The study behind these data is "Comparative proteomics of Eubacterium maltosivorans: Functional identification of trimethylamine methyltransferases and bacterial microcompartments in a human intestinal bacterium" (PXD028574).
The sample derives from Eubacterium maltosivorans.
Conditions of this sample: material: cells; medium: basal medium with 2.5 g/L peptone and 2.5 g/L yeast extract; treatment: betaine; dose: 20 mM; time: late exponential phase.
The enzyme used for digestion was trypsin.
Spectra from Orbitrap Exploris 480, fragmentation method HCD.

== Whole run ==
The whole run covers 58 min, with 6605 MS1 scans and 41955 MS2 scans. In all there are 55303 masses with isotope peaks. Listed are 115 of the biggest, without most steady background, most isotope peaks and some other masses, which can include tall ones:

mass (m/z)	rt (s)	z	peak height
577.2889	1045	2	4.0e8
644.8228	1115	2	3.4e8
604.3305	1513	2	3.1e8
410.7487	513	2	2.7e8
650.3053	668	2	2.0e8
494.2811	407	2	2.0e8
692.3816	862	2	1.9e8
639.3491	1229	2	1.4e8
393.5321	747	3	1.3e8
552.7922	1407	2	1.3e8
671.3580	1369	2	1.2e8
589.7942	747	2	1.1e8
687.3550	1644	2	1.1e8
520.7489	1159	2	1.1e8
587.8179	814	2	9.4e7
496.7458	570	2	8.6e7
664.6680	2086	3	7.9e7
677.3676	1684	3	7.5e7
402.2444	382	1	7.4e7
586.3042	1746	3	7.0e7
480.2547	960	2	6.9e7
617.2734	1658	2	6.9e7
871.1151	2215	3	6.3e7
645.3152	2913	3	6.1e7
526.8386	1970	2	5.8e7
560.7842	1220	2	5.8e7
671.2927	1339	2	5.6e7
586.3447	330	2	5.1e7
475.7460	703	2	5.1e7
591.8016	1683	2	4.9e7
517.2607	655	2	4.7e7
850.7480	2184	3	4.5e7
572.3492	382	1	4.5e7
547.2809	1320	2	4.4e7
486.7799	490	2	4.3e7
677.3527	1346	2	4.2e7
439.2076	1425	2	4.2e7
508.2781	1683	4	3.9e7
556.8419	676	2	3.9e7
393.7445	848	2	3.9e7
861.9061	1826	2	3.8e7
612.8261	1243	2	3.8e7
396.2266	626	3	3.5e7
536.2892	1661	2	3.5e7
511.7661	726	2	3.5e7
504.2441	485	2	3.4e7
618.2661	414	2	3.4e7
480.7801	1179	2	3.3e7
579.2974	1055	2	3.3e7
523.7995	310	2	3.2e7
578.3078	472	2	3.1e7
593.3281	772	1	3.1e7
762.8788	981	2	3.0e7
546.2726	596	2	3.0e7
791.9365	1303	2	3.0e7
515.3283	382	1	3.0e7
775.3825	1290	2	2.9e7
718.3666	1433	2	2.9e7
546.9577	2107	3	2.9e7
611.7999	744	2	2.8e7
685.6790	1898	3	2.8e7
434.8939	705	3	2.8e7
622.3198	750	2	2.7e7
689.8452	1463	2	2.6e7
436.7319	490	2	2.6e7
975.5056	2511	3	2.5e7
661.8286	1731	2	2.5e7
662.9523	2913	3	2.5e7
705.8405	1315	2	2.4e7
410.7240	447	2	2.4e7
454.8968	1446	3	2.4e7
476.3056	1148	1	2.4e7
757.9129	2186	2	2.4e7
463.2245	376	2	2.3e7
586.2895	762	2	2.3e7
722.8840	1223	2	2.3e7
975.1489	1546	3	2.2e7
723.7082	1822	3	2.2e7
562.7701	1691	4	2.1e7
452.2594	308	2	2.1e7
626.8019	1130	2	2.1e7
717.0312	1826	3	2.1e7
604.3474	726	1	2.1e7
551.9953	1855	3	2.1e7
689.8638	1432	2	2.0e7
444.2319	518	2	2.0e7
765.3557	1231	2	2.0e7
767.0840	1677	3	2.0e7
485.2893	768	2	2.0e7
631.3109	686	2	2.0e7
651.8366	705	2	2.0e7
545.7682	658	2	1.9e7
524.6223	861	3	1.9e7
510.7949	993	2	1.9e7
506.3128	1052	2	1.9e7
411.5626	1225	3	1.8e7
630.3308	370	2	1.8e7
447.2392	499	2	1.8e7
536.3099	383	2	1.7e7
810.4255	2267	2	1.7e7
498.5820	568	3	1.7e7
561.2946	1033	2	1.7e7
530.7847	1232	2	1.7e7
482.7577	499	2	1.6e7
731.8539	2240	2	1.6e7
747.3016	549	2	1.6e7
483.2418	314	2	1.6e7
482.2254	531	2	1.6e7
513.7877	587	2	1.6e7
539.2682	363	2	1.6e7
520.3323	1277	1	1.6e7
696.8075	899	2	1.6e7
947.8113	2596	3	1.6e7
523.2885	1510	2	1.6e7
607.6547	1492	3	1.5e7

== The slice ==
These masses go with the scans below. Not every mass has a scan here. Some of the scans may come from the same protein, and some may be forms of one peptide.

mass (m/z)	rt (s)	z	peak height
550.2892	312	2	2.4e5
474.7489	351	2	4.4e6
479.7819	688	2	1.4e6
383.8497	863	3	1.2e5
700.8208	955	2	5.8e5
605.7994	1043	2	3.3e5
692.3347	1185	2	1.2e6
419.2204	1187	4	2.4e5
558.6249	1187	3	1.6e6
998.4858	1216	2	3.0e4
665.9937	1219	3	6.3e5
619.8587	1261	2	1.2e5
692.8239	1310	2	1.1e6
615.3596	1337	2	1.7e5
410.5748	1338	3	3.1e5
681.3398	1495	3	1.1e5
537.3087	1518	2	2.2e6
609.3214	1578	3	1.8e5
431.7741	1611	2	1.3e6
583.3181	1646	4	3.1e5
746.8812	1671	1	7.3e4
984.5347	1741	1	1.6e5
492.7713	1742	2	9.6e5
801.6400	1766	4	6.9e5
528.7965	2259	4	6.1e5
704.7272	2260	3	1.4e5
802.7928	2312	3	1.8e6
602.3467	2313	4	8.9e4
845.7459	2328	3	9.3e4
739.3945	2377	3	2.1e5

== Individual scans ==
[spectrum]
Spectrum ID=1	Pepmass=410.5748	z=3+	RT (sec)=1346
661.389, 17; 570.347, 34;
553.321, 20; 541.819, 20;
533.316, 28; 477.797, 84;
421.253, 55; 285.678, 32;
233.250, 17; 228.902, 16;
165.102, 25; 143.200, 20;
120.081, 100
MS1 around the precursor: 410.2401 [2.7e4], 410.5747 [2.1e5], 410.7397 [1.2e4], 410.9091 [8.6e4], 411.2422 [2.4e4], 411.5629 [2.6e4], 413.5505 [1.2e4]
Peak annotations:
570.347  y5
285.678  y5²⁺
421.253  y8²⁺
477.797  y9²⁺
541.819  y10²⁺
553.321  y5-NH3
533.316  y10-NH3²⁺
120.081  F immonium
Candidate sequences:
- FQLTGIPAARR (fairly high, 90%)

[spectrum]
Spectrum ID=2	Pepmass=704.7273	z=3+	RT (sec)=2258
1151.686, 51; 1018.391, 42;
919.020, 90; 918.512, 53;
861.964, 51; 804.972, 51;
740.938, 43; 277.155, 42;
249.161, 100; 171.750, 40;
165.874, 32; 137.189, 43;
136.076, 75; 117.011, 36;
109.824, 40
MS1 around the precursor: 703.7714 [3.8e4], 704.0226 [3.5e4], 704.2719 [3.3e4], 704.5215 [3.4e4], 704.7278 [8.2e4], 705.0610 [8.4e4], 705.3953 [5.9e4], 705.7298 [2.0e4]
Peak annotations:
1151.686  y10
861.964  y16²⁺
918.512  y17²⁺
277.155  b2
249.161  a2
136.076  Y immonium
919.020  y17²⁺ isotope
Candidate sequences:
- YILDQGASLILMSHLGRPK (low, 60%)
- something unlisted (low, 40%)

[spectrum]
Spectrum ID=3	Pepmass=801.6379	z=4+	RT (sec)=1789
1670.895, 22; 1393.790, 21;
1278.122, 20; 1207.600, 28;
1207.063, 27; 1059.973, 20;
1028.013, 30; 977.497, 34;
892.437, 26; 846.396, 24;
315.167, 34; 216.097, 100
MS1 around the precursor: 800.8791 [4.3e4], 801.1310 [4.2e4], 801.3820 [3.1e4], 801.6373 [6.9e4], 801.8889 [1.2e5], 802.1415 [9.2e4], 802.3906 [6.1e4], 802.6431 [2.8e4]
Peak annotations:
892.437  y8
977.497  y18²⁺
1028.013  y19²⁺
216.097  b2
315.167  b3
Candidate sequences:
- SQVFSTAADNQTAVDIHVLQGEREMASGNK (low, 60%)
- something unlisted (low, 40%)

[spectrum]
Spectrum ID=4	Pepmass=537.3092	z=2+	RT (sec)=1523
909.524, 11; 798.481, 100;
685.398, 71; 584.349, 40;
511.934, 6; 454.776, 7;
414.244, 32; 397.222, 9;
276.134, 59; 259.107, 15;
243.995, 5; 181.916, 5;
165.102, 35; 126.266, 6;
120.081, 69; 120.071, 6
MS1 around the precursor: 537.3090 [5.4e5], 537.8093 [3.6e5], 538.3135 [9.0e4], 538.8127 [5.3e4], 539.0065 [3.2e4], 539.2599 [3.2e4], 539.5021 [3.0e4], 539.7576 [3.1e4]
Peak annotations:
414.244  y4
584.349  y6
685.398  y7
798.481  y8
276.134  b2
397.222  y4-NH3
259.107  b2-NH3
120.081  F immonium
Candidate sequences:
- FQLTGIPAAR (fairly high, 90%)

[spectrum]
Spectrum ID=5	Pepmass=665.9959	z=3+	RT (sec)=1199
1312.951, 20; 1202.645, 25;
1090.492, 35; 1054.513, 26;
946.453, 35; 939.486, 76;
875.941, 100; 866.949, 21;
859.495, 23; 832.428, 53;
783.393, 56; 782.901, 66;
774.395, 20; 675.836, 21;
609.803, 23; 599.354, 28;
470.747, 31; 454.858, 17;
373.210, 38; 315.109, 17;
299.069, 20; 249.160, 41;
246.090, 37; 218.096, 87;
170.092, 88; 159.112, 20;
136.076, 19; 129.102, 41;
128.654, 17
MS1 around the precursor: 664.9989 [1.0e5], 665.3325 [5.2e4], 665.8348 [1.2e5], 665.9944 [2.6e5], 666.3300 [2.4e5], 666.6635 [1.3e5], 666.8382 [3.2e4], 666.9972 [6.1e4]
Peak annotations:
373.210  y3
859.495  y7
1202.645  y10
782.901  y13²⁺
832.428  y14²⁺
875.941  y15²⁺
246.090  b2
129.102  y1-H2O
774.395  y13-NH3²⁺
866.949  y15-H2O²⁺
315.109  b3-H2O
218.096  a2
Candidate sequences:
- NMSVNTFDEVTKKEPEK (fairly high, 90%)

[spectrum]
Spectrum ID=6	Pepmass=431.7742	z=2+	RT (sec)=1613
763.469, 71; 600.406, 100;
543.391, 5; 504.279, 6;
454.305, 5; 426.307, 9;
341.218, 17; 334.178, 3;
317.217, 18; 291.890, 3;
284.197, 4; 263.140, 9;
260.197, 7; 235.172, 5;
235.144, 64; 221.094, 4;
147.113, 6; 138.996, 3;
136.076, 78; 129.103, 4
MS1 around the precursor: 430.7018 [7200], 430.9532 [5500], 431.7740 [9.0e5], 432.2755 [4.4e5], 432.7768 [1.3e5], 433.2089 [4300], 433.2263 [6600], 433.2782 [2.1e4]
Peak annotations:
147.113  y1
260.197  y2
317.217  y3
543.391  y5
600.406  y6
763.469  y7
263.140  b2
129.103  y1-H2O
235.144  a2
221.094  internal YG
284.197  internal GIL
334.178  internal YGI
341.218  internal GILG
136.076  Y immonium
Candidate sequences:
- VYGILGIK (high, 99%)

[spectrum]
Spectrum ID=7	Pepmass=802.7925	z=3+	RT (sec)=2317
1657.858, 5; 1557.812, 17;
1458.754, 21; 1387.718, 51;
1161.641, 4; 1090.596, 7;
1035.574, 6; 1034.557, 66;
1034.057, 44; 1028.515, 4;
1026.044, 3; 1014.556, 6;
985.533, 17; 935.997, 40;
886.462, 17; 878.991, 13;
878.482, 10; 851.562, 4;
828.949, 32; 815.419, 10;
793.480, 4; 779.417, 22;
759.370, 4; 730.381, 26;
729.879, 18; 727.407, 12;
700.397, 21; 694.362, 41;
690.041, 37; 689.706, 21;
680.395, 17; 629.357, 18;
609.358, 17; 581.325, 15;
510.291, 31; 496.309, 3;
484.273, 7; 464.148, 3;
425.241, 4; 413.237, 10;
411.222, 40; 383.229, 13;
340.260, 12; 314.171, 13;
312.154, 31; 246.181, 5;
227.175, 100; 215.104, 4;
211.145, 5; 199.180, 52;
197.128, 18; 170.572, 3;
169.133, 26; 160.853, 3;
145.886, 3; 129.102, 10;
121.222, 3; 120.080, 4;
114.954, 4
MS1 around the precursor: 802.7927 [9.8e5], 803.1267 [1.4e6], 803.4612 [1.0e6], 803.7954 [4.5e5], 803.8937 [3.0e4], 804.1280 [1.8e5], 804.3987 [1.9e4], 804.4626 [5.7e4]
Peak annotations:
246.181  y2
629.357  y6
700.397  y7
815.419  y8
886.462  y9
1014.556  y10
1387.718  y13
694.362  y13²⁺
1458.754  y14
729.879  y14²⁺
1557.812  y15
779.417  y15²⁺
828.949  y16²⁺
878.482  y17²⁺
935.997  y18²⁺
985.533  y19²⁺
1034.057  y20²⁺
689.706  y20³⁺
1090.596  y21²⁺
727.407  y21³⁺
227.175  b2
340.260  b3
129.102  y1-H2O
199.180  a2
169.133  internal PV-CO
197.128  internal PV
211.145  internal LP
215.104  internal VD
312.154  internal PVD
314.171  internal VDV
411.222  internal PVDV
413.237  internal VDVV
425.241  internal LPVD
510.291  internal PVDVV
609.358  internal PVDVVV
120.080  F immonium
690.041  y20³⁺ isotope
730.381  y14²⁺ isotope
878.991  y17²⁺ isotope
1034.557  y20²⁺ isotope
Candidate sequences:
- LLLPVDVVVAPEFKADAPATNVK (high, 99%)

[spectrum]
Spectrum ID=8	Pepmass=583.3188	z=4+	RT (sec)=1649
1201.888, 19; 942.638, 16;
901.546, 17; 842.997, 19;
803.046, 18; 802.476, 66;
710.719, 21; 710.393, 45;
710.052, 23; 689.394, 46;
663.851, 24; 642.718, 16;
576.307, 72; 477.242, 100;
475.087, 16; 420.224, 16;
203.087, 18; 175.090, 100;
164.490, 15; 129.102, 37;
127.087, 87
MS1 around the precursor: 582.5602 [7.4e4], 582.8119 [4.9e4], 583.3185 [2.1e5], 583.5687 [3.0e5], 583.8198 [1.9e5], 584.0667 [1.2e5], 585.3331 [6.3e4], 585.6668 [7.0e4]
Peak annotations:
420.224  y4
477.242  y5
576.307  y6
689.394  y7
802.476  y8
901.546  y9
842.997  y16²⁺
642.718  y19³⁺
710.052  y21³⁺
203.087  b2
175.090  a2
Candidate sequences:
- AMSDAGLGKNELNKVILVGGSTR (fairly high, 90%)

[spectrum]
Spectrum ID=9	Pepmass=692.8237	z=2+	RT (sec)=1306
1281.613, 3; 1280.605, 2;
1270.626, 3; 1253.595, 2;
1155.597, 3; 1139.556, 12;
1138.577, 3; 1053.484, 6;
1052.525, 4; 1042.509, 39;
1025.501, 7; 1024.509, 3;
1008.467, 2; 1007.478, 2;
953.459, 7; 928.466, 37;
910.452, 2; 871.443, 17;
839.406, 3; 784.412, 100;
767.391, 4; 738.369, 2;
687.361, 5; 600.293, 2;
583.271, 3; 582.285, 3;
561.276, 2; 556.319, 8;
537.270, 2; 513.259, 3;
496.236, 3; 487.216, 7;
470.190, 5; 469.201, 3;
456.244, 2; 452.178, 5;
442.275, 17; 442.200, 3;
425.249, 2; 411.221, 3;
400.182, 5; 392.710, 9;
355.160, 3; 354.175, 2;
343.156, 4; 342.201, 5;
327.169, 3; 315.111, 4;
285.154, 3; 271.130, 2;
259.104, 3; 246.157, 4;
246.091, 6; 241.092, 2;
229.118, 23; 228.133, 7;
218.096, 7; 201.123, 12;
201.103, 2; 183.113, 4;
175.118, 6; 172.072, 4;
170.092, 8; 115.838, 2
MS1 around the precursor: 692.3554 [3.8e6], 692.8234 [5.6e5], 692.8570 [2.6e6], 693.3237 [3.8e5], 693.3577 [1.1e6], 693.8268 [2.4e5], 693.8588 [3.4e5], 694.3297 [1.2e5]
Peak annotations:
738.369  y6
839.406  y7
953.459  y8
1052.525  y9
1139.556  y10
246.091  b2
561.276  y10-H2O²⁺
315.111  b3-H2O
218.096  a2
Candidate sequences:
- NMSVNTFDEVTK (fairly high, 90%)
Probably mixed in: LDINGSPMNPVAR [z=2] - y1 175.118, b2 229.118, y2 246.157, b3 342.201, y4 442.275, b4 456.244, y5 556.319, y6 687.361, y7 784.412, y8 871.443, y9 928.466, y10 1042.509, y11 1155.597, y12 1270.626

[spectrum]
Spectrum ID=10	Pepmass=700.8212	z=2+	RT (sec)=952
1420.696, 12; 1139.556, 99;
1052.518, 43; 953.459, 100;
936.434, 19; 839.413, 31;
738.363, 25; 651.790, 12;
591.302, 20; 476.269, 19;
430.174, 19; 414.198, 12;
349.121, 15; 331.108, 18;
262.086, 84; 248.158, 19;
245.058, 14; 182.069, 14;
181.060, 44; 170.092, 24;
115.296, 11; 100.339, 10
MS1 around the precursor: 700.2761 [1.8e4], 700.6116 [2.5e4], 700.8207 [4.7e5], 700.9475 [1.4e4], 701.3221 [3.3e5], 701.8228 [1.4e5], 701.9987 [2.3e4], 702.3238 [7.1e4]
Compared with scan 9, this peptide measures about 15.99 Da heavier. Shared peaks include that scan's y6, y7, y8, y9 and y10. Moved by the same mass: that scan's b2 to 262.086.
Peak annotations:
248.158  y2
476.269  y4
591.302  y5
738.363  y6
839.413  y7
953.459  y8
1052.518  y9
1139.556  y10
262.086  b2
349.121  b3
936.434  y8-NH3
245.058  b2-NH3
331.108  b3-H2O
430.174  b4-H2O
Candidate sequences:
- NM[Oxidation]SVNTFDEVTK (high, 99%)

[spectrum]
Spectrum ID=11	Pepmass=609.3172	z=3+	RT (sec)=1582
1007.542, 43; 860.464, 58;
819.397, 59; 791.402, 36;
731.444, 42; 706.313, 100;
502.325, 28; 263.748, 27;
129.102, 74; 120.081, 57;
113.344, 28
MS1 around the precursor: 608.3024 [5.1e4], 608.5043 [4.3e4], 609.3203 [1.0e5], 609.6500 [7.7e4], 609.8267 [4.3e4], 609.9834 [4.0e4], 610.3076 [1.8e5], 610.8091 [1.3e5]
Peak annotations:
731.444  y6
860.464  y7
1007.542  y8
706.313  b5
819.397  b6
129.102  y1-H2O
791.402  a6
120.081  F immonium
Candidate sequences:
- ERYEQIFEVEDLKK (fairly high, 90%)

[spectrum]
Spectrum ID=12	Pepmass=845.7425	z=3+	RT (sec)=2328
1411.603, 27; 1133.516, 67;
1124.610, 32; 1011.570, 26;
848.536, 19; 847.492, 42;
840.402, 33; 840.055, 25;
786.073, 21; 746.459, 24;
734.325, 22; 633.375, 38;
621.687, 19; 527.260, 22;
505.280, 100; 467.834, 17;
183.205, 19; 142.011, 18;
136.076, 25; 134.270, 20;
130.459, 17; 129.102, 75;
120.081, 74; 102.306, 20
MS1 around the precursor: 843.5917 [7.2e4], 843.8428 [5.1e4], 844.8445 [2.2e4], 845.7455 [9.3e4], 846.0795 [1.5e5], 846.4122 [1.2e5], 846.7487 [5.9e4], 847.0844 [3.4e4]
Peak annotations:
505.280  y4
633.375  y5
746.459  y6
847.492  y7
1124.610  y9
734.325  b6
1133.516  b10
1411.603  b12
129.102  y1-H2O
120.081  F immonium
136.076  Y immonium
Candidate sequences:
- KVDFEDNLGDFMNYTLKPNFK (fairly high, 90%)

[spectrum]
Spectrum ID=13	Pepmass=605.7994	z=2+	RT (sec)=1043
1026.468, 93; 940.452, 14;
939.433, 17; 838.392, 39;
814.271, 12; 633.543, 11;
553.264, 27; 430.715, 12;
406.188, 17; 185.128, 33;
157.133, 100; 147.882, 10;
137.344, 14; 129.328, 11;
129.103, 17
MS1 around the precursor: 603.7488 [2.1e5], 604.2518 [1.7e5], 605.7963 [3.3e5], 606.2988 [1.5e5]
Peak annotations:
406.188  y4
553.264  y5
838.392  y8
939.433  y9
1026.468  y10
185.128  b2
129.103  y1-H2O
157.133  a2
Candidate sequences:
- AISTGEVFGSDK (fairly high, 90%)

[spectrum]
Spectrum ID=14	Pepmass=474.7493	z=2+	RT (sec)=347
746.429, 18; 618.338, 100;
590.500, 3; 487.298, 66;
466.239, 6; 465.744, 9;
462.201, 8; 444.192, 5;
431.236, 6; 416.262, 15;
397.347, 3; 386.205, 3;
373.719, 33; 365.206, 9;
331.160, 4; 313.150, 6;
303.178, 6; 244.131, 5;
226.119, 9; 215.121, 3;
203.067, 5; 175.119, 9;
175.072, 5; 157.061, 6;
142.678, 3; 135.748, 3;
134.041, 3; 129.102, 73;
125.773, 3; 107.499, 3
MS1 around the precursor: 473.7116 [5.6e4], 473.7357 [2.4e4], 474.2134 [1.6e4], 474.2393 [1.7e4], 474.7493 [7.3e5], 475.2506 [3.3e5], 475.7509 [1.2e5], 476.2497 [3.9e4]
Peak annotations:
175.119  y1
303.178  y2
416.262  y3
487.298  y4
618.338  y5
746.429  y6
373.719  y6²⁺
431.236  y7²⁺
203.067  b2
331.160  b3
462.201  b4
365.206  y6-NH3²⁺
313.150  b3-H2O
444.192  b4-H2O
175.072  a2
465.744  precursor-H2O²⁺
466.239  precursor-NH3²⁺
244.131  internal DK
Candidate sequences:
- SDKMALQR (high, 99%)

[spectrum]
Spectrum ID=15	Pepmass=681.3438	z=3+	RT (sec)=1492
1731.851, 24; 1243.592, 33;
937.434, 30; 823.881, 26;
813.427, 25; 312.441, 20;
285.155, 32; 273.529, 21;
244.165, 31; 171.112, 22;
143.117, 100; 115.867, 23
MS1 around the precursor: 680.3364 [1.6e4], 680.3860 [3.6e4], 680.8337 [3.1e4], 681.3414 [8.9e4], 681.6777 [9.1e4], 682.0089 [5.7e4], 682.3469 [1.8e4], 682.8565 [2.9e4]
Peak annotations:
244.165  y2
813.427  y7
171.112  b2
285.155  b3
143.117  a2
Candidate sequences:
- GINIYTHGEMLPTHAYPK (fairly high, 90%)

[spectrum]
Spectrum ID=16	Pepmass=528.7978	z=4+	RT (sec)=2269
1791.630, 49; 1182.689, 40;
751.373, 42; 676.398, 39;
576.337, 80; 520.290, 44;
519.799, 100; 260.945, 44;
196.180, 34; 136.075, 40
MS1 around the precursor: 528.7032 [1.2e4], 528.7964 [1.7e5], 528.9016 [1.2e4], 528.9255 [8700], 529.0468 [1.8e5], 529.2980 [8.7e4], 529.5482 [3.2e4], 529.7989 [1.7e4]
Peak annotations:
519.799  y9²⁺
576.337  y10²⁺
676.398  y12²⁺
136.075  Y immonium
Candidate sequences:
- YILDQGASLILMSHLGRPK (low, 60%)
- something unlisted (low, 40%)

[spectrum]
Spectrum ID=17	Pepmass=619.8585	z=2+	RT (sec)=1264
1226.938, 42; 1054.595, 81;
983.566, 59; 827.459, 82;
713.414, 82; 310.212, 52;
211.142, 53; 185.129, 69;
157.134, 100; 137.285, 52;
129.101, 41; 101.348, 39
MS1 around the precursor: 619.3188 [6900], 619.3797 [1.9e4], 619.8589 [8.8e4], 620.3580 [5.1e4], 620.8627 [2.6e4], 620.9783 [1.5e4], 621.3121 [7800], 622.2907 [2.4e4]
Peak annotations:
713.414  y7
827.459  y8
983.566  y10
1054.595  y11
185.129  b2
129.101  y1-H2O
157.134  a2
Candidate sequences:
- ALAGVNPAEVVAK (fairly high, 90%)

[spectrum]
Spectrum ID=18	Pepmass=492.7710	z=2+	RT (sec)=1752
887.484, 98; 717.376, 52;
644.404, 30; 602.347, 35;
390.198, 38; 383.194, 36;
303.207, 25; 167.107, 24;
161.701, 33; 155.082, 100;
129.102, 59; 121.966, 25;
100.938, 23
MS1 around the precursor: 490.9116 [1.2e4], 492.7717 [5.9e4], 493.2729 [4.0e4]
Peak annotations:
390.198  y3
602.347  y5
717.376  y6
887.484  y8
155.082  b2
383.194  b4
129.102  y1-H2O
Candidate sequences:
- PGIDVLENK (high, 99%)

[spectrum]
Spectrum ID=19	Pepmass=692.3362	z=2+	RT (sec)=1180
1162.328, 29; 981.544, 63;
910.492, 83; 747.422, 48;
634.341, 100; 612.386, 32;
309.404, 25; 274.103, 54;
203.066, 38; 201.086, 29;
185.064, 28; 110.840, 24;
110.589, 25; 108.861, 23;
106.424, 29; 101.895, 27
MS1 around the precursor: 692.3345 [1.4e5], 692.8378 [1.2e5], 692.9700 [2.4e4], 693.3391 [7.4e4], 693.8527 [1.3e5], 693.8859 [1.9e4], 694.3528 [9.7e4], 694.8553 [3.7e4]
Peak annotations:
634.341  y6
747.422  y7
910.492  y8
203.066  b2
274.103  b3
201.086  internal AE
Candidate sequences:
- SDAEAYLGETVTK (high, 99%)

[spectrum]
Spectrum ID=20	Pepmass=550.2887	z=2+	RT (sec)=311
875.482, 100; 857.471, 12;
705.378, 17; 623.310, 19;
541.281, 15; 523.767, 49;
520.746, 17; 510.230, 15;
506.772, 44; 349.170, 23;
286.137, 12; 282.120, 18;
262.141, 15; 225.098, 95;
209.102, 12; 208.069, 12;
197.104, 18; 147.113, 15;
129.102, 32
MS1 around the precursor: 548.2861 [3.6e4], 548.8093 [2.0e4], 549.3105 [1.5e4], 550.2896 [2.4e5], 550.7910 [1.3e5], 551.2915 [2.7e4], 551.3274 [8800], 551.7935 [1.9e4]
Peak annotations:
147.113  y1
262.141  y2
349.170  y3
705.378  y6
875.482  y8
506.772  y9²⁺
225.098  b2
282.120  b3
510.230  b5
623.310  b6
129.102  y1-H2O
857.471  y8-H2O
197.104  a2
541.281  precursor-H2O²⁺
Candidate sequences:
- SHGIDLKSDK (high, 99%)

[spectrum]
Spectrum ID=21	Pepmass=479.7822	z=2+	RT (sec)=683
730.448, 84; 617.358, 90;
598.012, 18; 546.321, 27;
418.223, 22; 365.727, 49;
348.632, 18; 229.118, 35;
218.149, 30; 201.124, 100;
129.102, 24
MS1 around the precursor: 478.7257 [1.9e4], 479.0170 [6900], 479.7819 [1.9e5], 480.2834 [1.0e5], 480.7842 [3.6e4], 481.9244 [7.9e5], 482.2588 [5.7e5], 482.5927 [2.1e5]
Peak annotations:
218.149  y2
418.223  y4
546.321  y5
617.358  y6
730.448  y7
365.727  y7²⁺
229.118  b2
129.102  y1-H2O
201.124  a2
Candidate sequences:
- DLLAKAEAK (high, 99%)

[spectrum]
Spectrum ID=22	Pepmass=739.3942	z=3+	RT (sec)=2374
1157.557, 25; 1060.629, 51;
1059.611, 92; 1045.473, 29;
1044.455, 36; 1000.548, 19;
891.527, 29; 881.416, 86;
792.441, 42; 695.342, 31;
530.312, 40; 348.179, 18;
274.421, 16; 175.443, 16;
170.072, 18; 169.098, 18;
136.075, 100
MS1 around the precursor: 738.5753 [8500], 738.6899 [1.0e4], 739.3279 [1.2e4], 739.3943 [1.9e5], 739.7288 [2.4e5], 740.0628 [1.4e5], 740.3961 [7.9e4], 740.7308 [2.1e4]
Peak annotations:
891.527  y8
1059.611  y10
530.312  y10²⁺
695.342  b8
348.179  b8²⁺
881.416  b10
1044.455  b11
1157.557  b12
169.098  internal PA
136.075  Y immonium
Candidate sequences:
- AHASTAGVADYLPAVSGFLIQK (low, 60%)
- something unlisted (low, 40%)

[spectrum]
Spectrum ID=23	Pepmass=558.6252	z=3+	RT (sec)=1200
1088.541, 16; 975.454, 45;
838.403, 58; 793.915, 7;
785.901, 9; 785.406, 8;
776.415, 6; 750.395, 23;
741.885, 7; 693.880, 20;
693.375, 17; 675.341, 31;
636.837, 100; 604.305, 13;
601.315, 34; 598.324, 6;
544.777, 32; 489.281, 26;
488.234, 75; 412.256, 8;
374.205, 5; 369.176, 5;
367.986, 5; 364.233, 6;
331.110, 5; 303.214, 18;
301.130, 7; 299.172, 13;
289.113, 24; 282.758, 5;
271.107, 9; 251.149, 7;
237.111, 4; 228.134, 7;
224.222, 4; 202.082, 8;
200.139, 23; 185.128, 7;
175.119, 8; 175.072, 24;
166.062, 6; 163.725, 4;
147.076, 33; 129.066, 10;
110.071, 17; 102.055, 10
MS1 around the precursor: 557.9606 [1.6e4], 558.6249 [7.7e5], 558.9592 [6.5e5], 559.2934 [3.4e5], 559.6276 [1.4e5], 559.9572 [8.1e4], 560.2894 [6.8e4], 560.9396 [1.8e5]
Peak annotations:
175.119  y1
303.214  y2
489.281  y4
604.305  y5
675.341  y6
838.403  y7
975.454  y8
488.234  y8²⁺
1088.541  y9
544.777  y9²⁺
601.315  y10²⁺
636.837  y11²⁺
693.375  y12²⁺
750.395  y13²⁺
793.915  y14²⁺
175.072  b2
289.113  b3
741.885  y13-NH3²⁺
785.406  y14-NH3²⁺
271.107  b3-H2O
147.076  a2
185.128  internal IA
200.139  internal NI-CO
202.082  internal SN
228.134  internal NI
251.149  internal IH
299.172  internal NIA
301.130  internal HY
364.233  internal LIH
412.256  internal NIAL
102.055  E immonium
110.071  H immonium
693.880  y12²⁺ isotope
785.901  y14-NH3²⁺ isotope
Candidate sequences:
- SSNIALIHYADGEKR (high, 99%)

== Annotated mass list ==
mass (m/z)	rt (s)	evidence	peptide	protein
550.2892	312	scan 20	SHGIDLKSDK	dnaK
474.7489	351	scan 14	SDKMALQR	dnaK
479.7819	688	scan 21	DLLAKAEAK	pgk
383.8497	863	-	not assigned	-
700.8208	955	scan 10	NM[Oxidation]SVNTFDEVTK	rplB
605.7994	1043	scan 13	AISTGEVFGSDK	CRISPR-associated protein (A0A4P9CA33)
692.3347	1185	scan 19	SDAEAYLGETVTK	dnaK
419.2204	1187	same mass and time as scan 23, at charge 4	SSNIALIHYADGEKR	rplB
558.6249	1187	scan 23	SSNIALIHYADGEKR	rplB
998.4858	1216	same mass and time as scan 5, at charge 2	NMSVNTFDEVTKKEPEK	rplB
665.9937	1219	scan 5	NMSVNTFDEVTKKEPEK	rplB
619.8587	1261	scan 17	ALAGVNPAEVVAK	ileS
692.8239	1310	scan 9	NMSVNTFDEVTK	rplB
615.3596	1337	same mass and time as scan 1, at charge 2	FQLTGIPAARR	dnaK
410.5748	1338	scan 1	FQLTGIPAARR	dnaK
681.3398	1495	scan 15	GINIYTHGEMLPTHAYPK	hcp
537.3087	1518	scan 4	FQLTGIPAAR	dnaK
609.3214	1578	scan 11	ERYEQIFEVEDLKK	CRISPR-associated protein (A0A4P9CA33)
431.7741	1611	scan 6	VYGILGIK	CRISPR-associated protein (A0A4P9CA33)
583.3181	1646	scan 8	AMSDAGLGKNELNKVILVGGSTR	dnaK
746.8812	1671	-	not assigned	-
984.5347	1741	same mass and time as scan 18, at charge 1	PGIDVLENK	pgk
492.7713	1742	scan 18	PGIDVLENK	pgk
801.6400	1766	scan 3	SQVFSTAADNQTAVDIHVLQGEREMASGNK (uncertain)	dnaK, if the peptide is right
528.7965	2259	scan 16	YILDQGASLILMSHLGRPK (uncertain)	pgk, if the peptide is right
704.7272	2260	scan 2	YILDQGASLILMSHLGRPK (uncertain)	pgk, if the peptide is right
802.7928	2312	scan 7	LLLPVDVVVAPEFKADAPATNVK	pgk
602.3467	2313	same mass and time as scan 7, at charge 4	LLLPVDVVVAPEFKADAPATNVK	pgk
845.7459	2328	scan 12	KVDFEDNLGDFMNYTLKPNFK	ileS
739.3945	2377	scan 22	AHASTAGVADYLPAVSGFLIQK (uncertain)	pgk, if the peptide is right

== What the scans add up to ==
- Scans 1, 4, 8, 14, 19 and 20: 6 peptides of Chaperone protein DnaK (dnaK, A0A4P9CEY8). These scans cover residues 103-115, 220-234, 296-318 and 430-440 of its 611 residues. Scan 3 may belong here too.
- Scans 5, 9, 10 and 23: 3 peptides of Large ribosomal subunit protein uL2 (rplB, A0A4V1GM18). These scans cover residues 15-31 and 88-102 of its 277 residues.
- Scans 6, 11 and 13: 3 peptides of CRISPR-associated protein (CPZ25_013990, A0A4P9CA33). These scans cover residues 5-12, 28-39 and 81-94 of its 311 residues.
- Scans 7, 18 and 21: 3 peptides of Phosphoglycerate kinase (pgk, A0A4V1GMC8). These scans cover residues 250-258, 262-284 and 387-395 of its 395 residues. Scans 2, 16 and 22 may belong here too.
- Scans 12 and 17: 2 peptides of Isoleucine--tRNA ligase (ileS, A0A4P9CAJ8). These scans cover residues 855-875 and 891-903 of its 1039 residues.